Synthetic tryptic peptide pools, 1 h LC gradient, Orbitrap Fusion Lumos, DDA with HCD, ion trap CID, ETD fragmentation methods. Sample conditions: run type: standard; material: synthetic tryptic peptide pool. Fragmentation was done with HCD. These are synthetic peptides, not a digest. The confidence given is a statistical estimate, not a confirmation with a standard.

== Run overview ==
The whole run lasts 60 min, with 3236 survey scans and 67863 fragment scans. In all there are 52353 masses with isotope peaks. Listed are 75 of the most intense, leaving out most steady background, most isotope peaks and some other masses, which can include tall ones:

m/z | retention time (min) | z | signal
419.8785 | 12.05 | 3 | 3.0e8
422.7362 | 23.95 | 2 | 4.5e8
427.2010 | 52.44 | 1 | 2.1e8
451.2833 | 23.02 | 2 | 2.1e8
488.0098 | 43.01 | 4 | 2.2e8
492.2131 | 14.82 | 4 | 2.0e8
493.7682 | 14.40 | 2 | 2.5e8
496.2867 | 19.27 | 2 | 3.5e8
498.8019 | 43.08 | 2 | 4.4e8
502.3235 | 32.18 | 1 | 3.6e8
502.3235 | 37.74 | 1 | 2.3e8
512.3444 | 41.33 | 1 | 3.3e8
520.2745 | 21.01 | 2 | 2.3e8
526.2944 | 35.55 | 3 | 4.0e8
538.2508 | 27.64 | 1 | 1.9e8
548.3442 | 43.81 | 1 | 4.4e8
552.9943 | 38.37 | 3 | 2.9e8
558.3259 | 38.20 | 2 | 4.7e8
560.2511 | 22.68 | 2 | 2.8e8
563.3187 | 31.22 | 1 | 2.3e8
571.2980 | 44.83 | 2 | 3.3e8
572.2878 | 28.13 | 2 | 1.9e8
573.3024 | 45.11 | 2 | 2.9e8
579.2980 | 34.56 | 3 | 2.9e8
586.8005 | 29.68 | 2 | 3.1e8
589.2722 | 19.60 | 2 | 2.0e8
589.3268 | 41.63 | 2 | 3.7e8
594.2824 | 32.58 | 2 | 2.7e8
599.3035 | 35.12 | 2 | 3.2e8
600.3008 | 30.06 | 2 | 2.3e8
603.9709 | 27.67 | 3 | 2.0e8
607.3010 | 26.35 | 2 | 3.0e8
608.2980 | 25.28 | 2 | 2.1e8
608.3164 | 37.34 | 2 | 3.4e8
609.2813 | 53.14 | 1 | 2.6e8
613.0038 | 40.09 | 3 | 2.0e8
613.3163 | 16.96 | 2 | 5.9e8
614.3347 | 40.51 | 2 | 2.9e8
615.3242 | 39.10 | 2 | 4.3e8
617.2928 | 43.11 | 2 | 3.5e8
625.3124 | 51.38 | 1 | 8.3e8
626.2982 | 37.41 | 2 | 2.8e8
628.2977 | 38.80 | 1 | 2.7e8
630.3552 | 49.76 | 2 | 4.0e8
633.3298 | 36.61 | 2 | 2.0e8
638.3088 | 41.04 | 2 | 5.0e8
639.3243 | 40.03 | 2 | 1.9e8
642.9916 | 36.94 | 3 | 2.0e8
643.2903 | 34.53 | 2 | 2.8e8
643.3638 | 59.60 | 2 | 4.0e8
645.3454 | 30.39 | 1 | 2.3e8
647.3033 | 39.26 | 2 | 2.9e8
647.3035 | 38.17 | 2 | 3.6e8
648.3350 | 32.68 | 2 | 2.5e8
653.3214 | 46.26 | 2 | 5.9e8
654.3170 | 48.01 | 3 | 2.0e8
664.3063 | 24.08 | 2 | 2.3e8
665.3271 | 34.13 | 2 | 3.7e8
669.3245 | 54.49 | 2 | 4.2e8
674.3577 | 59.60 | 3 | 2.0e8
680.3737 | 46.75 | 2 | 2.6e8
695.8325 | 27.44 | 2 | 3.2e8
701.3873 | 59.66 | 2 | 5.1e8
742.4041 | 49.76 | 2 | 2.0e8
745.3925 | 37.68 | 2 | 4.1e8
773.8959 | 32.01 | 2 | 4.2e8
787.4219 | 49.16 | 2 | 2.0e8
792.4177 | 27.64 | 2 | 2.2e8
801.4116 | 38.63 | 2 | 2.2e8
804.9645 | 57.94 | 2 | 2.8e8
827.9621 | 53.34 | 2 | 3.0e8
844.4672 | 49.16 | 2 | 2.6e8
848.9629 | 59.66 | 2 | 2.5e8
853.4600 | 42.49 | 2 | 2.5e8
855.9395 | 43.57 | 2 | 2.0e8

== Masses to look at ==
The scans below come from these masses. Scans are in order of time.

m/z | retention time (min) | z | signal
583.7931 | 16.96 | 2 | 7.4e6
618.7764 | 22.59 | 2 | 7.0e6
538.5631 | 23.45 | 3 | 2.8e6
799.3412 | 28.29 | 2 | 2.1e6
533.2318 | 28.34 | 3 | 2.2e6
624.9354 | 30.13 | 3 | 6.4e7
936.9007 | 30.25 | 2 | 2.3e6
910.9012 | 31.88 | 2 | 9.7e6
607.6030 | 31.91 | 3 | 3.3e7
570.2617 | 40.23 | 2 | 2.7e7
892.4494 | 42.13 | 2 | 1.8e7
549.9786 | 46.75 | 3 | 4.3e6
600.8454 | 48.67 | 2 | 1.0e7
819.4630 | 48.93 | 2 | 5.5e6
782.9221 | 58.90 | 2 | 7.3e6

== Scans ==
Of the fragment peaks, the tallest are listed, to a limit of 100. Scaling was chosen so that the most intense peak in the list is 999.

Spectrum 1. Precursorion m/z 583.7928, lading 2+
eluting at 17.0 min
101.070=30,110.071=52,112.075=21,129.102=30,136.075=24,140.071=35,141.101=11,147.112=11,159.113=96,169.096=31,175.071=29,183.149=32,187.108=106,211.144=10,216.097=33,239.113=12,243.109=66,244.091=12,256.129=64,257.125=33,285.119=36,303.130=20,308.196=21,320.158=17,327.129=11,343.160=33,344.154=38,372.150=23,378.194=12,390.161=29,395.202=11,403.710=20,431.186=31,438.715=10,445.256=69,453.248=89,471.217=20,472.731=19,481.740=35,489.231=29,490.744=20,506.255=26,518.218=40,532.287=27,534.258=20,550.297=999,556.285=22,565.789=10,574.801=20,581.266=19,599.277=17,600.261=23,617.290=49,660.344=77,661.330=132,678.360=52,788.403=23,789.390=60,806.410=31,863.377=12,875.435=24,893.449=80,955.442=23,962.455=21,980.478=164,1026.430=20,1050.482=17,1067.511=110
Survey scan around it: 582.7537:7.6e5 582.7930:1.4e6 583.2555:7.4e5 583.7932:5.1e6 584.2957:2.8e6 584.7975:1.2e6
Top hit: VSSSQQPPLHS (near certain, 99%)
Peak identities:
m/z 101.070: imm Q
m/z 110.071: imm H
m/z 159.113: a2
m/z 169.096: b2-H2O
m/z 175.071: internal-SS
m/z 183.149: internal-PL-CO
m/z 187.108: b2
m/z 211.144: internal-PL
m/z 216.097: internal-SQ
m/z 243.109: y2
m/z 256.129: b3-H2O
m/z 257.125: internal-QQ
m/z 285.119: internal-SSQ-H2O
m/z 303.130: internal-SSQ
m/z 308.196: internal-PPL
m/z 343.160: b4-H2O
m/z 344.154: internal-SQQ
m/z 390.161: internal-SSSQ
m/z 395.202: y7-NH3^2+
m/z 403.710: y7^2+
m/z 431.186: internal-SSQQ
m/z 438.715: y8-NH3^2+
m/z 445.256: internal-PPLH
m/z 453.248: y4
m/z 471.217: b5-H2O
m/z 481.740: y9-H2O^2+
m/z 489.231: b5
m/z 490.744: y9^2+
m/z 532.287: y5-H2O
m/z 534.258: y10^2+
m/z 550.297: y5
m/z 599.277: b6-H2O
m/z 600.261: b6-NH3
m/z 617.290: b6
m/z 660.344: y6-H2O
m/z 661.330: y6-NH3
m/z 678.360: y6
m/z 788.403: y7-H2O
m/z 789.390: y7-NH3
m/z 806.410: y7
m/z 875.435: y8-H2O
m/z 893.449: y8
m/z 980.478: y9
m/z 1050.482: y10-NH3
m/z 1067.511: y10

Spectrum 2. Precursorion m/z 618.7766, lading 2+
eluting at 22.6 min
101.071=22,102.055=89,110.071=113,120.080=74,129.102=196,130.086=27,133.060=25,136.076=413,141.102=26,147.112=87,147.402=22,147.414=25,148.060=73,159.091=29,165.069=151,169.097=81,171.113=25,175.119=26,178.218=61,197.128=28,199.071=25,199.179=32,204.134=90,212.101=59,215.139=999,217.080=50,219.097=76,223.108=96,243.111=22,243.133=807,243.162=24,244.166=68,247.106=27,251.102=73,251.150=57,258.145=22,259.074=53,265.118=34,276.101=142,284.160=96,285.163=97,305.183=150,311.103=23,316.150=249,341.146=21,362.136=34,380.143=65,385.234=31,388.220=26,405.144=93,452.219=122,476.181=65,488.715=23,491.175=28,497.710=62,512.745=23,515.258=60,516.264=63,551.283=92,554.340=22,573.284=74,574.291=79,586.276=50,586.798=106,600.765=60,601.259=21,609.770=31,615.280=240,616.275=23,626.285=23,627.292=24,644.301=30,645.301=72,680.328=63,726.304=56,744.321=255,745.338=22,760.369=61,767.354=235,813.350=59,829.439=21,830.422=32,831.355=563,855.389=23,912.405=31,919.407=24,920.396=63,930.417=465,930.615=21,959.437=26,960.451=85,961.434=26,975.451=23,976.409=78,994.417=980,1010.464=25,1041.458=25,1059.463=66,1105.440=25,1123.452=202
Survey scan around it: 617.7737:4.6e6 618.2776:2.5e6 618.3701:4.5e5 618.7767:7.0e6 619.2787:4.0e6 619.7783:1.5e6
Top hit: LEYSEYM[+15.9949]TGK (near certain, 99%)
Peak identities:
m/z 102.055: imm E
m/z 129.102: y1-H2O
m/z 130.086: y1-NH3
m/z 136.076: imm Y
m/z 147.112: y1
m/z 199.071: internal-SE-H2O
m/z 204.134: y2
m/z 215.139: a2
m/z 217.080: internal-SE
m/z 223.108: internal-YS-CO
m/z 243.133: b2
m/z 251.102: internal-YS
m/z 305.183: y3
m/z 311.103: internal-YM[+15.9949]
m/z 362.136: internal-EYS-H2O
m/z 380.143: internal-EYS
m/z 388.220: y4-CH4SO
m/z 452.219: y4
m/z 497.710: y8^2+
m/z 551.283: y5-CH4SO
m/z 609.770: parent-H2O^2+
m/z 615.280: y5
m/z 616.275: y5 M+1
m/z 680.328: y6-CH4SO
m/z 726.304: y6-H2O
m/z 744.321: y6
m/z 767.354: y7-CH4SO
m/z 813.350: y7-H2O
m/z 831.355: y7
m/z 930.417: y8-CH4SO
m/z 976.409: y8-H2O
m/z 994.417: y8
m/z 1059.463: y9-CH4SO
m/z 1105.440: y9-H2O
m/z 1123.452: y9

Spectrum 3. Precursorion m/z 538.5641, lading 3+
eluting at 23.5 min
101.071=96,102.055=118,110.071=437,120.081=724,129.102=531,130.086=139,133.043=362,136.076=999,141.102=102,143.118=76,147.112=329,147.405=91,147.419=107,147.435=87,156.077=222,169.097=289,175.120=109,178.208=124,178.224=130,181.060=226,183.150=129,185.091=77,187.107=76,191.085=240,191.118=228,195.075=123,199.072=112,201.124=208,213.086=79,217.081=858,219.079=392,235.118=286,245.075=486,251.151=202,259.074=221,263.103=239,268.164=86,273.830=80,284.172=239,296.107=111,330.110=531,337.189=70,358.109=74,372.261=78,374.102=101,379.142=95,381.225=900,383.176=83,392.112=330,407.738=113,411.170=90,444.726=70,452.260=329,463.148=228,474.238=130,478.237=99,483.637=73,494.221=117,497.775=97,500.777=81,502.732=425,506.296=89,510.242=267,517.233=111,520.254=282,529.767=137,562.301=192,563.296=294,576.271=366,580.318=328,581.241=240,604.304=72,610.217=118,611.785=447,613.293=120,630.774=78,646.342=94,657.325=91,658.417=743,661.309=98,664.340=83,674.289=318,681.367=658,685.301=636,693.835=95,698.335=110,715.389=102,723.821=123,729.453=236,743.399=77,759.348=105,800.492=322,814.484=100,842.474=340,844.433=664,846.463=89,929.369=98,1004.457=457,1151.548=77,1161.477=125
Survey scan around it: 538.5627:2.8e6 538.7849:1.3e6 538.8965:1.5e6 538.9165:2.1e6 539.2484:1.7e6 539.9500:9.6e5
Top hit: DEM[+15.9949]AFC[+57.0215]YTQAPHK (near certain, 99%)
Peak identities:
m/z 101.071: imm Q
m/z 102.055: imm E
m/z 110.071: imm H
m/z 120.081: imm F
m/z 129.102: y1-H2O
m/z 130.086: y1-NH3
m/z 133.043: imm C(cam)
m/z 136.076: imm Y
m/z 141.102: internal-AP-CO
m/z 147.112: y1
m/z 169.097: internal-AP
m/z 191.085: internal-M[+15.9949]A-CO
m/z 191.118: y3^2+
m/z 217.081: a2
m/z 219.079: internal-M[+15.9949]A
m/z 235.118: internal-PH
m/z 245.075: b2
m/z 284.172: y2
m/z 374.102: b3-H2O
m/z 379.142: internal-AFC[+57.0215]
m/z 381.225: y3
m/z 392.112: b3
m/z 452.260: y4
m/z 463.148: b4
m/z 494.221: y8-NH3^2+
m/z 502.732: y8^2+
m/z 517.233: parent-CH4SO^3+
m/z 563.296: y5-NH3
m/z 576.271: y9^2+
m/z 580.318: y5
m/z 610.217: b5
m/z 611.785: y10^2+
m/z 664.340: y6-NH3
m/z 681.367: y6
m/z 685.301: y11^2+
m/z 844.433: y7
m/z 1004.457: y8
m/z 1151.548: y9

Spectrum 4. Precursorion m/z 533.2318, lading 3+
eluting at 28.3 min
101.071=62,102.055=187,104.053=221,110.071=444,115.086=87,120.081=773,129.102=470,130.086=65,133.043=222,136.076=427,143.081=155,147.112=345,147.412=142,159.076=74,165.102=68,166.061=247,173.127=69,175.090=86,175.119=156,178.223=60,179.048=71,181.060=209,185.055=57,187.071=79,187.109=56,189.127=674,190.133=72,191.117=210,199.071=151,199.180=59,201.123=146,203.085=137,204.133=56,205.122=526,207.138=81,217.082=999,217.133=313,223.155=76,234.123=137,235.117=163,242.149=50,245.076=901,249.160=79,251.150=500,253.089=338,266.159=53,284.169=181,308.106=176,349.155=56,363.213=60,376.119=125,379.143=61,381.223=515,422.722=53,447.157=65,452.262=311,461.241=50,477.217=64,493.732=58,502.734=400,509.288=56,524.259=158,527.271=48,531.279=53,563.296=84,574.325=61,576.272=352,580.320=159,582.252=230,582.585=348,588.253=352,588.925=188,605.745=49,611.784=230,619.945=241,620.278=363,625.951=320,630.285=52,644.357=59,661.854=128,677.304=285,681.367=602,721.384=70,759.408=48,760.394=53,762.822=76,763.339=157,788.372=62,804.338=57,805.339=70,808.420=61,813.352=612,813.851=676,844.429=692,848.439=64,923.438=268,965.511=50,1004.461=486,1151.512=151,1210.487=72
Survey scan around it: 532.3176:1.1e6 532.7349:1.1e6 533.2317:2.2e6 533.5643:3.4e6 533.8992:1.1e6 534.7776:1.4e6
Against scan 3, this peptide measures about 16.00 Da lighter. The peaks in common include scan 3's y4, y5, y6, y7, y8, y8^2+, y9^2+ and y10^2+. Moved by the same mass, divided by the ion's charge: scan 3's b3 to 376.119, b4 to 447.157, y11^2+ to 677.304.
Top hit: DEMAFC[+57.0215]YTQAPHK (near certain, 99%)
Peak identities:
m/z 101.071: imm Q
m/z 102.055: imm E
m/z 104.053: imm M
m/z 110.071: imm H
m/z 120.081: imm F
m/z 129.102: y1-H2O
m/z 130.086: y1-NH3
m/z 133.043: imm C(cam)
m/z 136.076: imm Y
m/z 147.112: y1
m/z 175.090: internal-MA-CO
m/z 191.117: y3^2+
m/z 203.085: internal-MA
m/z 217.082: a2
m/z 235.117: internal-PH
m/z 245.076: b2
m/z 266.159: y2-H2O
m/z 284.169: y2
m/z 308.106: internal-FC[+57.0215]
m/z 363.213: y3-H2O
m/z 376.119: b3
m/z 379.143: internal-AFC[+57.0215]
m/z 381.223: y3
m/z 422.722: y7^2+
m/z 447.157: b4
m/z 452.262: y4
m/z 493.732: y8-H2O^2+
m/z 502.734: y8^2+
m/z 563.296: y5-NH3
m/z 576.272: y9^2+
m/z 580.320: y5
m/z 611.784: y10^2+
m/z 677.304: y11^2+
m/z 681.367: y6
m/z 844.429: y7
m/z 1004.461: y8
m/z 1151.512: y9

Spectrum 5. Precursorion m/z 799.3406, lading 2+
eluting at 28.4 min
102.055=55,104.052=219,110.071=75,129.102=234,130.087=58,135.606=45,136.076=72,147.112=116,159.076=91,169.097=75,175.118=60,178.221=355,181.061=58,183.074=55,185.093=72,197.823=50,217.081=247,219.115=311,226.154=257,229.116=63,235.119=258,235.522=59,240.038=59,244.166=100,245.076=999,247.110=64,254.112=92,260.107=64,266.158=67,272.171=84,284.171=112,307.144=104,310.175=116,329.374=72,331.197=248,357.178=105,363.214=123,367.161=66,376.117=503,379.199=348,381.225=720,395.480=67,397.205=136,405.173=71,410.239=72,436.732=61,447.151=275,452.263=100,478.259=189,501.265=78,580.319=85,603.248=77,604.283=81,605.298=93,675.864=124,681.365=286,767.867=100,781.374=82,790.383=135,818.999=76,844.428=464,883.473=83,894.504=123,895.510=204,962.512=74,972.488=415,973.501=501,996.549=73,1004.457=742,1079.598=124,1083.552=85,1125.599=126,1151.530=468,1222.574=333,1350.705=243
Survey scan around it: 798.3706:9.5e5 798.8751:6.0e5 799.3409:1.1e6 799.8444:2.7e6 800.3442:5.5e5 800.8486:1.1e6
The same neutral mass as scan 4, in a different charge state and at about the same time. Shared peaks include that scan's y2, y3, y4, y5, y6, y7, y8 and y9.
Top hit: DEMAFC[+57.0215]YTQAPHK (near certain, 99%)
Peak identities:
m/z 102.055: imm E
m/z 104.052: imm M
m/z 110.071: imm H
m/z 129.102: y1-H2O
m/z 130.087: y1-NH3
m/z 136.076: imm Y
m/z 147.112: y1
m/z 169.097: internal-AP
m/z 217.081: a2
m/z 219.115: internal-AF
m/z 235.119: internal-PH
m/z 245.076: b2
m/z 266.158: y2-H2O
m/z 284.171: y2
m/z 363.214: y3-H2O
m/z 376.117: b3
m/z 381.225: y3
m/z 447.151: b4
m/z 452.263: y4
m/z 580.319: y5
m/z 681.365: y6
m/z 844.428: y7
m/z 1004.457: y8
m/z 1151.530: y9
m/z 1222.574: y10

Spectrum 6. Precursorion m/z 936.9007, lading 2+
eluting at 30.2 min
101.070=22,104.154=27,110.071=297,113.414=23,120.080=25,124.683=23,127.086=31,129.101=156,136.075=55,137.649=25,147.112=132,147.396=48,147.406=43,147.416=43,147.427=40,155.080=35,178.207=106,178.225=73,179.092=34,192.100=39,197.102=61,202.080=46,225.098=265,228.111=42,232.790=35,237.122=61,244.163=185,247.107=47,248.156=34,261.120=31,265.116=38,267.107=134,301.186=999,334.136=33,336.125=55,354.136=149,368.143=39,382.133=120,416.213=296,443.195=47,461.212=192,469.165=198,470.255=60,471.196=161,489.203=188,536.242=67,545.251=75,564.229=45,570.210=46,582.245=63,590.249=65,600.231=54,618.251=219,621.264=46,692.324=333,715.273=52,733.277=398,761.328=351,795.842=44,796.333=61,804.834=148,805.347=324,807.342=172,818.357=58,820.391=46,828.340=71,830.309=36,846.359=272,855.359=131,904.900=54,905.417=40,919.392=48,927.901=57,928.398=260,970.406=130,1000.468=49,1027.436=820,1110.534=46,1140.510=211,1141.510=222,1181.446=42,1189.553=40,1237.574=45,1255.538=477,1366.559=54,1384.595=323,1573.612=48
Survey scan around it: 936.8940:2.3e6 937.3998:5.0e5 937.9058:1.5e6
Top hit: YTSHEDIGYDFEDGPK (near certain, 99%)
Peak identities:
m/z 110.071: imm H
m/z 120.080: imm F
m/z 127.086: internal-GP-CO
m/z 129.101: y1-H2O
m/z 136.075: imm Y
m/z 147.112: y1
m/z 155.080: internal-GP
m/z 197.102: internal-SH-CO
m/z 225.098: internal-SH
m/z 237.122: a2
m/z 244.163: y2
m/z 247.107: b2-H2O
m/z 265.116: b2
m/z 267.107: internal-HE
m/z 301.186: y3
m/z 334.136: b3-H2O
m/z 336.125: internal-SHE-H2O
m/z 354.136: internal-SHE
m/z 382.133: internal-HED
m/z 416.213: y4
m/z 443.195: b8-H2O^2+
m/z 461.212: a4
m/z 469.165: internal-SHED
m/z 471.196: b4-H2O
m/z 489.203: b4
m/z 545.251: y5
m/z 582.245: b10-H2O^2+
m/z 590.249: a5
m/z 600.231: b5-H2O
m/z 618.251: b5
m/z 692.324: y6
m/z 715.273: b6-H2O
m/z 733.277: b6
m/z 761.328: y13^2+
m/z 795.842: y14-H2O^2+
m/z 796.333: y14-NH3^2+
m/z 804.834: y14^2+
m/z 807.342: y7
m/z 818.357: a7
m/z 828.340: b7-H2O
m/z 846.359: b7
m/z 855.359: y15^2+
m/z 927.901: parent-H2O^2+
m/z 928.398: parent-NH3^2+
m/z 970.406: y8
m/z 1027.436: y9
m/z 1140.510: y10
m/z 1141.510: y10 M+1
m/z 1181.446: b10
m/z 1255.538: y11
m/z 1366.559: y12-H2O
m/z 1384.595: y12

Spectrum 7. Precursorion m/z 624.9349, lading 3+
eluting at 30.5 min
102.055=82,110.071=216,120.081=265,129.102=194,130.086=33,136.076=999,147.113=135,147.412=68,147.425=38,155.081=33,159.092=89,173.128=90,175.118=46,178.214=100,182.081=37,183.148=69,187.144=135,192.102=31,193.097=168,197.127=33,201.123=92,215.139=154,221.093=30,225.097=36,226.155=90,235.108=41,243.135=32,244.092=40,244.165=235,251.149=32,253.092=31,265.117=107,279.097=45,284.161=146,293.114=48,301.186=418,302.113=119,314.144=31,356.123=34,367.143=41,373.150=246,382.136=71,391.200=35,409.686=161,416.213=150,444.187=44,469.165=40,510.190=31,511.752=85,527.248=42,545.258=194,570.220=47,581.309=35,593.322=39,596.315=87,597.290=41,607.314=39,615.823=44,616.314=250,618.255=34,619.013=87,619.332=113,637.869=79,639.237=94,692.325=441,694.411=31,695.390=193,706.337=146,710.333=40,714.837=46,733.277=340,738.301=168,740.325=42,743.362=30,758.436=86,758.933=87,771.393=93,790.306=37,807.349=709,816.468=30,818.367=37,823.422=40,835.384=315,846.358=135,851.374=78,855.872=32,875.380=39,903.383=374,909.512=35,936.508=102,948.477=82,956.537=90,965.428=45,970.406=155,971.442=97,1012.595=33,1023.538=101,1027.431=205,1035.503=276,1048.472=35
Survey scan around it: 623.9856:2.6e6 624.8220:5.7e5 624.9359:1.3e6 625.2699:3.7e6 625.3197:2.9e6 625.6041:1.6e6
Same neutral mass as scan 6, at another charge and at about the same time. Recurring here: scan 6's y2, y3, y4, y5, y6, y7, y8 and y9.
Top hit: YTSHEDIGYDFEDGPK (near certain, 99%)
Peak identities:
m/z 102.055: imm E
m/z 110.071: imm H
m/z 120.081: imm F
m/z 129.102: y1-H2O
m/z 130.086: y1-NH3
m/z 136.076: imm Y
m/z 147.113: y1
m/z 155.081: internal-GP
m/z 193.097: internal-GY-CO
m/z 221.093: internal-GY
m/z 225.097: internal-SH
m/z 226.155: y2-H2O
m/z 244.165: y2
m/z 265.117: b2
m/z 279.097: internal-YD
m/z 284.161: y3-NH3
m/z 301.186: y3
m/z 367.143: b6^2+
m/z 382.136: internal-HED
m/z 416.213: y4
m/z 469.165: internal-SHED
m/z 527.248: y5-H2O
m/z 545.258: y5
m/z 618.255: b5
m/z 692.325: y6
m/z 733.277: b6
m/z 807.349: y7
m/z 818.367: a7
m/z 846.358: b7
m/z 875.380: a8
m/z 903.383: b8
m/z 970.406: y8
m/z 1027.431: y9

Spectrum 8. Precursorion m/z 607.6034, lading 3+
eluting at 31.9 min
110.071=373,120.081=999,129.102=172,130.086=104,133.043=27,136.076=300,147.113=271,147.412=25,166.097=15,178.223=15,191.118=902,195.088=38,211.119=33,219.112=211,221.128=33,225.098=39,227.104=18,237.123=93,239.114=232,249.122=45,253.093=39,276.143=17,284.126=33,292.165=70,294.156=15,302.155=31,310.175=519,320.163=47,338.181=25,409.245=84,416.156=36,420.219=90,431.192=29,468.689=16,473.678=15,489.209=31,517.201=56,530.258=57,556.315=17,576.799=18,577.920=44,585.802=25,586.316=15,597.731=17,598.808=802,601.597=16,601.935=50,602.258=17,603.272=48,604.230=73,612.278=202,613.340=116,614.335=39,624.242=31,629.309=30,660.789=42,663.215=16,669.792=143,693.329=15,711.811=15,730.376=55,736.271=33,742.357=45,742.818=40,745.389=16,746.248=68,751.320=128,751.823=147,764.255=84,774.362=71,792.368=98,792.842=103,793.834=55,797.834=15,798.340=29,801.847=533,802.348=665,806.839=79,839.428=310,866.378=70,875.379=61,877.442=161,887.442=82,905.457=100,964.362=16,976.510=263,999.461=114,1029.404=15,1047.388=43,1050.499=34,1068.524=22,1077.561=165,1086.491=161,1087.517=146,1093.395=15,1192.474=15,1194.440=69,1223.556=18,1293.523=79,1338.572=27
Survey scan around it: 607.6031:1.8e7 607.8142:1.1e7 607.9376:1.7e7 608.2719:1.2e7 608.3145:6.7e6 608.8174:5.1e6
Top hit: AFTYDHSC[+57.0215]PEGFVYK (near certain, 99%)
Peak identities:
m/z 110.071: imm H
m/z 120.081: imm F
m/z 129.102: y1-H2O
m/z 130.086: y1-NH3
m/z 133.043: imm C(cam)
m/z 136.076: imm Y
m/z 147.113: y1
m/z 191.118: a2
m/z 219.112: b2
m/z 221.128: internal-FT-CO
m/z 225.098: internal-HS
m/z 227.104: internal-PE
m/z 249.122: internal-FT
m/z 253.093: internal-DH
m/z 284.126: internal-PEG
m/z 292.165: a3
m/z 302.155: b3-H2O
m/z 310.175: y2
m/z 320.163: b3
m/z 409.245: y3
m/z 416.156: internal-YDH
m/z 420.219: y7^2+
m/z 431.192: internal-PEGF
m/z 517.201: internal-TYDH
m/z 530.258: internal-PEGFV
m/z 556.315: y4
m/z 601.597: parent-H2O^3+
m/z 601.935: parent-NH3^3+
m/z 603.272: y10-H2O^2+
m/z 612.278: y10^2+
m/z 613.340: y5
m/z 614.335: y5 M+1
m/z 624.242: b11-H2O^2+
m/z 660.789: y11-H2O^2+
m/z 669.792: y11^2+
m/z 693.329: internal-PEGFVY
m/z 742.818: y12-NH3^2+
m/z 751.320: y12^2+
m/z 751.823: y12^2+ M+1
m/z 792.842: y13-H2O^2+
m/z 801.847: y13^2+
m/z 802.348: y13^2+ M+1
m/z 839.428: y7
m/z 866.378: y14-H2O^2+
m/z 875.379: y14^2+
m/z 964.362: b8-H2O
m/z 999.461: y8
m/z 1086.491: y9
m/z 1223.556: y10
m/z 1338.572: y11

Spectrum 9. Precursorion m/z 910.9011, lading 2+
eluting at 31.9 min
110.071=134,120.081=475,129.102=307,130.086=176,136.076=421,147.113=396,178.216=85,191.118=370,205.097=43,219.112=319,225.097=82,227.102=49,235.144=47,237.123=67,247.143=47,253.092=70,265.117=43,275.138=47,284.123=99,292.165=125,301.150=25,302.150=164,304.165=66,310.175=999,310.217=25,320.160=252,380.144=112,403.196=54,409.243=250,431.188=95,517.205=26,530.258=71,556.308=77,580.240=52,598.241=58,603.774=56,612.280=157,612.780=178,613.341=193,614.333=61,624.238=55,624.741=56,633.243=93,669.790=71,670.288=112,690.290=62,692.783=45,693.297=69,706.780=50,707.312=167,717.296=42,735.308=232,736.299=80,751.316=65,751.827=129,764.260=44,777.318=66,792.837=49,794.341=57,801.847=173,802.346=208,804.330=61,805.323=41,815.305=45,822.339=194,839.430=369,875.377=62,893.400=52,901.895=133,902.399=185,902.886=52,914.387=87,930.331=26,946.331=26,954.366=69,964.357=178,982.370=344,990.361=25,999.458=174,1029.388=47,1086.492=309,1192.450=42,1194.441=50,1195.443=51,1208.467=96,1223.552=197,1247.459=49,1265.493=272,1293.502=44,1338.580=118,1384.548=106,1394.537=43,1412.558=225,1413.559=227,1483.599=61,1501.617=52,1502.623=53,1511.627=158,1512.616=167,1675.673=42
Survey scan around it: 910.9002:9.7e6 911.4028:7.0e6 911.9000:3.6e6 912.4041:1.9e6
Same neutral mass as scan 8, at another charge and at about the same time. Shared peaks include that scan's y9, y10, y10^2+, y11, y11^2+, y12^2+, y13^2+ and y14^2+.
Top hit: AFTYDHSC[+57.0215]PEGFVYK (near certain, 99%)
Peak identities:
m/z 110.071: imm H
m/z 120.081: imm F
m/z 129.102: y1-H2O
m/z 130.086: y1-NH3
m/z 136.076: imm Y
m/z 147.113: y1
m/z 191.118: a2
m/z 205.097: internal-GF
m/z 219.112: b2
m/z 225.097: internal-HS
m/z 227.102: internal-PE
m/z 237.123: internal-TY-CO
m/z 247.143: internal-FV
m/z 253.092: internal-DH
m/z 265.117: internal-TY
m/z 284.123: internal-PEG
m/z 292.165: a3
m/z 302.150: b3-H2O
m/z 304.165: internal-GFV
m/z 310.175: y2
m/z 320.160: b3
m/z 380.144: internal-TYD
m/z 409.243: y3
m/z 431.188: internal-PEGF
m/z 517.205: internal-TYDH
m/z 530.258: internal-PEGFV
m/z 556.308: y4
m/z 580.240: b5-H2O
m/z 598.241: b5
m/z 603.774: y10-NH3^2+
m/z 612.280: y10^2+
m/z 612.780: y10^2+ M+1
m/z 613.341: y5
m/z 624.238: b11-H2O^2+
m/z 624.741: b11-H2O^2+ M+1
m/z 633.243: b11^2+
m/z 669.790: y11^2+
m/z 670.288: y11^2+ M+1
m/z 706.780: b12^2+
m/z 707.312: a6
m/z 717.296: b6-H2O
m/z 735.308: b6
m/z 736.299: b6 M+1
m/z 751.316: y12^2+
m/z 792.837: y13-H2O^2+
m/z 794.341: a7
m/z 801.847: y13^2+
m/z 802.346: y13^2+ M+1
m/z 804.330: b7-H2O
m/z 805.323: b7-H2O M+1
m/z 822.339: b7
m/z 839.430: y7
m/z 875.377: y14^2+
m/z 901.895: parent-H2O^2+
m/z 902.399: parent-NH3^2+
m/z 902.886: parent-NH3^2+ M+1
m/z 954.366: a8
m/z 964.357: b8-H2O
m/z 982.370: b8
m/z 999.458: y8
m/z 1086.492: y9
m/z 1208.467: b10
m/z 1223.552: y10
m/z 1247.459: b11-H2O
m/z 1265.493: b11
m/z 1338.580: y11
m/z 1384.548: a12
m/z 1394.537: b12-H2O
m/z 1412.558: b12
m/z 1413.559: b12 M+1
m/z 1501.617: y12
m/z 1502.623: y12 M+1
m/z 1511.627: b13
m/z 1512.616: b13 M+1

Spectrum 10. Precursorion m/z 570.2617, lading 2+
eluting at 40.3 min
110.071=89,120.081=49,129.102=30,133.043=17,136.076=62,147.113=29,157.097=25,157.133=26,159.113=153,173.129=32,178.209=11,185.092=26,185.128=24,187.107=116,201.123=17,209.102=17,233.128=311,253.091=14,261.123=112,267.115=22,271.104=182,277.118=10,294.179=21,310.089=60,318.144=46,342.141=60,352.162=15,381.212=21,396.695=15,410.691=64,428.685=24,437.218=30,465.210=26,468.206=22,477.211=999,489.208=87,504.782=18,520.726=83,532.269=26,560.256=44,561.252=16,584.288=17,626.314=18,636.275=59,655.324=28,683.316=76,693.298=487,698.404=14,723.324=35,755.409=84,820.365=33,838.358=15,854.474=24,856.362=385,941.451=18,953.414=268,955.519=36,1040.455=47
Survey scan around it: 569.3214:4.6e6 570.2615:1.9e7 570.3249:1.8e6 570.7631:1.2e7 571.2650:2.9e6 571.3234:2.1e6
Top hit: VSPYGFFAHD (near certain, 99%)
Peak identities:
m/z 110.071: imm H
m/z 120.081: imm F
m/z 136.076: imm Y
m/z 157.097: internal-SP-CO
m/z 159.113: a2
m/z 185.092: internal-SP
m/z 187.107: b2
m/z 209.102: internal-AH
m/z 233.128: internal-PY-CO
m/z 253.091: y2-H2O
m/z 261.123: internal-PY
m/z 271.104: y2
m/z 318.144: internal-PYG
m/z 342.141: y3
m/z 352.162: internal-GFF
m/z 428.685: y7^2+
m/z 465.210: internal-PYGF
m/z 468.206: y8-H2O^2+
m/z 477.211: y8^2+
m/z 489.208: y4
m/z 520.726: y9^2+
m/z 561.252: parent-H2O^2+
m/z 636.275: y5
m/z 683.316: internal-PYGFFA
m/z 693.298: y6
m/z 838.358: y7-H2O
m/z 856.362: y7
m/z 953.414: y8
m/z 1040.455: y9

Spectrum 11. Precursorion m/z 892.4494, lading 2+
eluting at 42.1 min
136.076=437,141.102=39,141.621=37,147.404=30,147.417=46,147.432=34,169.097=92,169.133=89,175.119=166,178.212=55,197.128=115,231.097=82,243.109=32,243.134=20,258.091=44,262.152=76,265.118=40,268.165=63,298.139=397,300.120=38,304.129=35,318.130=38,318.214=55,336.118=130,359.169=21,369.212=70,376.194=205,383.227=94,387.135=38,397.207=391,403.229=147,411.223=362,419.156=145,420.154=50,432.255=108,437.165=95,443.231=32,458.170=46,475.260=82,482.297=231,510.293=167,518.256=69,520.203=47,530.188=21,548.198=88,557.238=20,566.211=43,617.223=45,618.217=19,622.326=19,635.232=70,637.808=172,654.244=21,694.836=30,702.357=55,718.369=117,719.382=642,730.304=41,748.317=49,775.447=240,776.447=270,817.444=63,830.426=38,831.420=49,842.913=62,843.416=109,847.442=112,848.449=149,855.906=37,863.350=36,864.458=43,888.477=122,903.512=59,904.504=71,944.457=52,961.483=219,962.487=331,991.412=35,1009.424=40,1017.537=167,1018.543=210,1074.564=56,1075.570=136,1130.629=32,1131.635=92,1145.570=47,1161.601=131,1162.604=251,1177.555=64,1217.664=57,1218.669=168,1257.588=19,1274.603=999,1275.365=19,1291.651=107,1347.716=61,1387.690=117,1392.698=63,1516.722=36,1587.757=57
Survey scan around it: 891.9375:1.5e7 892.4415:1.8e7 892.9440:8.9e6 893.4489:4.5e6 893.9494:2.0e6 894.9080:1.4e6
Top hit: VPAELPC[+57.0215]EAVSIDLDR (near certain, 99%)
Peak identities:
m/z 169.133: a2
m/z 175.119: y1
m/z 197.128: b2
m/z 268.165: b3
m/z 298.139: internal-PAE
m/z 369.212: a4
m/z 387.135: internal-PC[+57.0215]E
m/z 397.207: b4
m/z 403.229: y3
m/z 411.223: internal-PAEL
m/z 458.170: internal-PC[+57.0215]EA
m/z 482.297: a5
m/z 510.293: b5
m/z 518.256: y4
m/z 557.238: internal-PC[+57.0215]EAV
m/z 637.808: y11^2+
m/z 718.369: y6
m/z 817.444: y7
m/z 842.913: y15^2+
m/z 843.416: y15^2+ M+1
m/z 888.477: y8
m/z 1177.555: y10
m/z 1257.588: y11-NH3
m/z 1274.603: y11
m/z 1387.690: y12
m/z 1516.722: y13
m/z 1587.757: y14

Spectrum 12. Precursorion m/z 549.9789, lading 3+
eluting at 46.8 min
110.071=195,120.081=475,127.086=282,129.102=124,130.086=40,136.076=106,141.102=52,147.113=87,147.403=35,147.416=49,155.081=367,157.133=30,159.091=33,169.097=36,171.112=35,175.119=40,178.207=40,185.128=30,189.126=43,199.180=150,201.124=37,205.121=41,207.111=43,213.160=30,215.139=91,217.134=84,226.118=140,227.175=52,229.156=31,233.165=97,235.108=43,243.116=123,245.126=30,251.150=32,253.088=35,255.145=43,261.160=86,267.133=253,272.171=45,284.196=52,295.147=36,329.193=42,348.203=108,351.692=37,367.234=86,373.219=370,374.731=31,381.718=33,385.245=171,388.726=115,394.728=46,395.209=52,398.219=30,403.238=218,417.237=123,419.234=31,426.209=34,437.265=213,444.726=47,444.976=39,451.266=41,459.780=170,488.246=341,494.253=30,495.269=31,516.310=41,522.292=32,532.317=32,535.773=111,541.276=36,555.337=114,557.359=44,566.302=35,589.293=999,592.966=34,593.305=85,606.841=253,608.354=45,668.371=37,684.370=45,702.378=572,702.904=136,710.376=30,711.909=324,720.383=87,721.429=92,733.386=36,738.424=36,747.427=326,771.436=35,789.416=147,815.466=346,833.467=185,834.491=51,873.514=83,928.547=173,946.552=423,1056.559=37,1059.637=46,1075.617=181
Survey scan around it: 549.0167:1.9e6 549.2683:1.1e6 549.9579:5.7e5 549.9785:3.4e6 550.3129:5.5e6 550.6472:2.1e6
Top hit: GPAPLHFLLLTDTPR (near certain, 99%)
Peak identities:
m/z 110.071: imm H
m/z 120.081: imm F
m/z 127.086: a2
m/z 141.102: internal-PA-CO
m/z 155.081: b2
m/z 169.097: internal-PA
m/z 175.119: y1
m/z 199.180: internal-LL-CO
m/z 215.139: internal-LT
m/z 226.118: b3
m/z 227.175: internal-LL
m/z 233.165: internal-FL-CO
m/z 251.150: internal-LH
m/z 255.145: y2-NH3
m/z 261.160: internal-FL
m/z 272.171: y2
m/z 348.203: internal-PLH
m/z 351.692: y6^2+
m/z 373.219: y3
m/z 398.219: internal-LHF
m/z 417.237: b8^2+
m/z 419.234: internal-APLH
m/z 488.246: y4
m/z 495.269: internal-PLHF
m/z 589.293: y5
m/z 606.841: y10^2+
m/z 608.354: internal-PLHFL
m/z 684.370: y6-H2O
m/z 702.378: y6
m/z 702.904: y12-H2O^2+
m/z 711.909: y12^2+
m/z 720.383: b7
m/z 721.429: internal-PLHFLL
m/z 738.424: y13-H2O^2+
m/z 747.427: y13^2+
m/z 815.466: y7
m/z 833.467: b8
m/z 928.547: y8
m/z 946.552: b9
m/z 1059.637: b10
m/z 1075.617: y9

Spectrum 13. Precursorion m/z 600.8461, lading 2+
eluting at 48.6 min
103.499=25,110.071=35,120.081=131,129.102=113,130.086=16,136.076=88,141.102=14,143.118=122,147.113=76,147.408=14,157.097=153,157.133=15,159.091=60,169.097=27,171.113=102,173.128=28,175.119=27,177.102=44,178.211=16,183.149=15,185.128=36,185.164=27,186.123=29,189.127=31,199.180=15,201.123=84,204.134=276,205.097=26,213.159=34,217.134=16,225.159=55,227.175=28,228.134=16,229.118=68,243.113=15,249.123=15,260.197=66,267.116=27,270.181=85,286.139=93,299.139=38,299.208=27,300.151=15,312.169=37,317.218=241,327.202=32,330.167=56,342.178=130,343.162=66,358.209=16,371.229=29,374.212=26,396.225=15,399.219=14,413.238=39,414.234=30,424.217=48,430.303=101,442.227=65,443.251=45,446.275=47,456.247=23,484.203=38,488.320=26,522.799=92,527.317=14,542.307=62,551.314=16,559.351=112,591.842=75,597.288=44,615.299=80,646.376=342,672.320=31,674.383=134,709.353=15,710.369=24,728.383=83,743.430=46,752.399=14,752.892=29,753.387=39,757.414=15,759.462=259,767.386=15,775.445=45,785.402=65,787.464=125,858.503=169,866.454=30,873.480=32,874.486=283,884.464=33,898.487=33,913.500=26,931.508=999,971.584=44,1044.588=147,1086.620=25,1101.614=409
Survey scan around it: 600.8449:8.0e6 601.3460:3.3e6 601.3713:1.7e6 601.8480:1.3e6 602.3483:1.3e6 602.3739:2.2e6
Top hit: VGLGDLSEIIGK (near certain, 99%)
Peak identities:
m/z 129.102: a2
m/z 130.086: y1-NH3
m/z 143.118: internal-GL-CO
m/z 147.113: y1
m/z 157.097: b2
m/z 171.113: internal-GL
m/z 173.128: internal-LS-CO
m/z 186.123: y2-H2O
m/z 199.180: internal-II-CO
m/z 201.123: internal-LS
m/z 204.134: y2
m/z 227.175: internal-II
m/z 228.134: internal-GLG
m/z 229.118: internal-DL
m/z 270.181: b3
m/z 286.139: internal-LGD
m/z 299.208: y3-H2O
m/z 317.218: y3
m/z 327.202: b4
m/z 330.167: internal-LSE
m/z 343.162: internal-GLGD
m/z 371.229: y7-H2O^2+
m/z 399.219: internal-LGDL
m/z 413.238: internal-EIIG
m/z 414.234: a5
m/z 424.217: b5-H2O
m/z 430.303: y4
m/z 442.227: b5
m/z 443.251: internal-LSEI
m/z 522.799: y10^2+
m/z 551.314: y11^2+
m/z 591.842: parent-H2O^2+
m/z 646.376: y6
m/z 759.462: y7
m/z 866.454: b9-H2O
m/z 874.486: y8
m/z 884.464: b9
m/z 913.500: y9-H2O
m/z 931.508: y9
m/z 1044.588: y10
m/z 1101.614: y11

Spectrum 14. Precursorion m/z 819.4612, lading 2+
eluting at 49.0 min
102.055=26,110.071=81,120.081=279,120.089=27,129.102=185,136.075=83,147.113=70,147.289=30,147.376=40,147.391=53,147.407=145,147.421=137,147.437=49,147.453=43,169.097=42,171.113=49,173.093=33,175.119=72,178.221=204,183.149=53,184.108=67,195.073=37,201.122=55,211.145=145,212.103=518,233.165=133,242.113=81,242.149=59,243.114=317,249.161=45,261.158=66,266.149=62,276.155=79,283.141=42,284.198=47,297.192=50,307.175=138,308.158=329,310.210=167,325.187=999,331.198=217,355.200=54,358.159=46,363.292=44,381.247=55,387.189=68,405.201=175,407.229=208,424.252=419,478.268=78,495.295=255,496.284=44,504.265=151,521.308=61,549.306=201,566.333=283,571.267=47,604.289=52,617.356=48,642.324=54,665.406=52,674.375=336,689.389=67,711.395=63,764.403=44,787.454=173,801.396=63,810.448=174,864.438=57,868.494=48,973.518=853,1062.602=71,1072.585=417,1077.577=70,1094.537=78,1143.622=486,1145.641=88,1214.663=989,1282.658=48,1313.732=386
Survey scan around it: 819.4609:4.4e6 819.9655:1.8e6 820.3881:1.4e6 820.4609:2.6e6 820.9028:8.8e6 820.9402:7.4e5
Top hit: NPLVAAVGEIGLVEEK (near certain, 99%)
Peak identities:
m/z 102.055: imm E
m/z 129.102: y1-H2O
m/z 147.113: y1
m/z 171.113: internal-VA
m/z 183.149: internal-PL-CO
m/z 184.108: a2
m/z 195.073: b2-NH3
m/z 211.145: internal-PL
m/z 212.103: b2
m/z 242.149: internal-VAA
m/z 276.155: y2
m/z 284.198: internal-LVA
m/z 297.192: a3
m/z 307.175: b3-H2O
m/z 308.158: b3-NH3
m/z 310.210: internal-PLV
m/z 325.187: b3
m/z 358.159: internal-VEE
m/z 381.247: internal-PLVA
m/z 387.189: y3-H2O
m/z 405.201: y3
m/z 407.229: b4-NH3
m/z 424.252: b4
m/z 478.268: b5-NH3
m/z 495.295: b5
m/z 504.265: y4
m/z 549.306: b6-NH3
m/z 566.333: b6
m/z 617.356: y5
m/z 665.406: b7
m/z 674.375: y6
m/z 787.454: y7
m/z 810.448: parent-H2O^2+
m/z 973.518: y9
m/z 1072.585: y10
m/z 1143.622: y11
m/z 1214.663: y12
m/z 1313.732: y13

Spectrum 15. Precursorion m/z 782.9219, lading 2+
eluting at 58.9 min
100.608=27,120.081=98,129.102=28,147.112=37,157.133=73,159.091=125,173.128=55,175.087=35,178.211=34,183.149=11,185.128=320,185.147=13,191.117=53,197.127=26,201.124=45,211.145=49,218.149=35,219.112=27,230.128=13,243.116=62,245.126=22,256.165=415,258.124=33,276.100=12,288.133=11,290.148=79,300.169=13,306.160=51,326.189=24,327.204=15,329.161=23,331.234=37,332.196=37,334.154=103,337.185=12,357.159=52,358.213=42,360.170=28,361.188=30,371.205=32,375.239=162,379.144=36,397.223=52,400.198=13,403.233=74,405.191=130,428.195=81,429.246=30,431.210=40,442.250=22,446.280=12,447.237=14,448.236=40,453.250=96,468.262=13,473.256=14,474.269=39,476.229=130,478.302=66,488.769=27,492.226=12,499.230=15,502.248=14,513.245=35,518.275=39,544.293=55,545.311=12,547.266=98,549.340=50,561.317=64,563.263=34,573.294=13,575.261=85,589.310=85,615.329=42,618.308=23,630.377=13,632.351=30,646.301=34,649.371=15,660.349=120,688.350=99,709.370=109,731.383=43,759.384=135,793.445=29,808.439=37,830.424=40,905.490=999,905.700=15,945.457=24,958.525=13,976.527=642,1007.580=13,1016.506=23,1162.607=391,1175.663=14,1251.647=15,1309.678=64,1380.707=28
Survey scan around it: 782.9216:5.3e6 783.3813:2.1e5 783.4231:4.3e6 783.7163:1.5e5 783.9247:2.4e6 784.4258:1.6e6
Top hit: IAAFWAPVC[+57.0215]AFLAK (near certain, 99%)
Peak identities:
m/z 120.081: imm F
m/z 129.102: y1-H2O
m/z 147.112: y1
m/z 157.133: a2
m/z 159.091: imm W
m/z 185.128: b2
m/z 191.117: internal-AF-CO
m/z 197.127: internal-PV
m/z 201.124: y2-NH3
m/z 218.149: y2
m/z 219.112: internal-AF
m/z 230.128: internal-WA-CO
m/z 256.165: b3
m/z 258.124: internal-WA
m/z 290.148: internal-AAF
m/z 306.160: internal-FW-CO
m/z 331.234: y3
m/z 332.196: internal-AFL
m/z 334.154: internal-FW
m/z 357.159: internal-PVC[+57.0215]
m/z 375.239: a4
m/z 379.144: internal-C[+57.0215]AF
m/z 403.233: b4
m/z 405.191: internal-AFW
m/z 428.195: internal-APVC[+57.0215]
m/z 453.250: y8^2+
m/z 476.229: internal-AAFW
m/z 478.302: y4
m/z 488.769: y9^2+
m/z 492.226: internal-C[+57.0215]AFL
m/z 502.248: internal-FWAP
m/z 549.340: y5
m/z 561.317: a5
m/z 573.294: y10-NH3^2+
m/z 575.261: internal-PVC[+57.0215]AF
m/z 589.310: b5
m/z 632.351: a6
m/z 660.349: b6
m/z 688.350: internal-PVC[+57.0215]AFL
m/z 709.370: y6
m/z 808.439: y7
m/z 905.490: y8
m/z 976.527: y9
m/z 1016.506: b9
m/z 1162.607: y10
m/z 1309.678: y11
m/z 1380.707: y12

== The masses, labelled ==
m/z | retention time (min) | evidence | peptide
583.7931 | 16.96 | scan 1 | VSSSQQPPLHS
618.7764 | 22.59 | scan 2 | LEYSEYM[+15.9949]TGK
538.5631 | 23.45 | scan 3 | DEM[+15.9949]AFC[+57.0215]YTQAPHK
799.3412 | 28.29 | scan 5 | DEMAFC[+57.0215]YTQAPHK
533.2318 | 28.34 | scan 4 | DEMAFC[+57.0215]YTQAPHK
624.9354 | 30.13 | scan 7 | YTSHEDIGYDFEDGPK
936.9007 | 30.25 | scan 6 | YTSHEDIGYDFEDGPK
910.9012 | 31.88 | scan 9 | AFTYDHSC[+57.0215]PEGFVYK
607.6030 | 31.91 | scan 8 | AFTYDHSC[+57.0215]PEGFVYK
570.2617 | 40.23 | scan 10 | VSPYGFFAHD
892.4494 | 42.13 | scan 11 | VPAELPC[+57.0215]EAVSIDLDR
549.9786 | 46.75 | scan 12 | GPAPLHFLLLTDTPR
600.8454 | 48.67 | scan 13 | VGLGDLSEIIGK
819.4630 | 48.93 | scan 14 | NPLVAAVGEIGLVEEK
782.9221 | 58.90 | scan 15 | IAAFWAPVC[+57.0215]AFLAK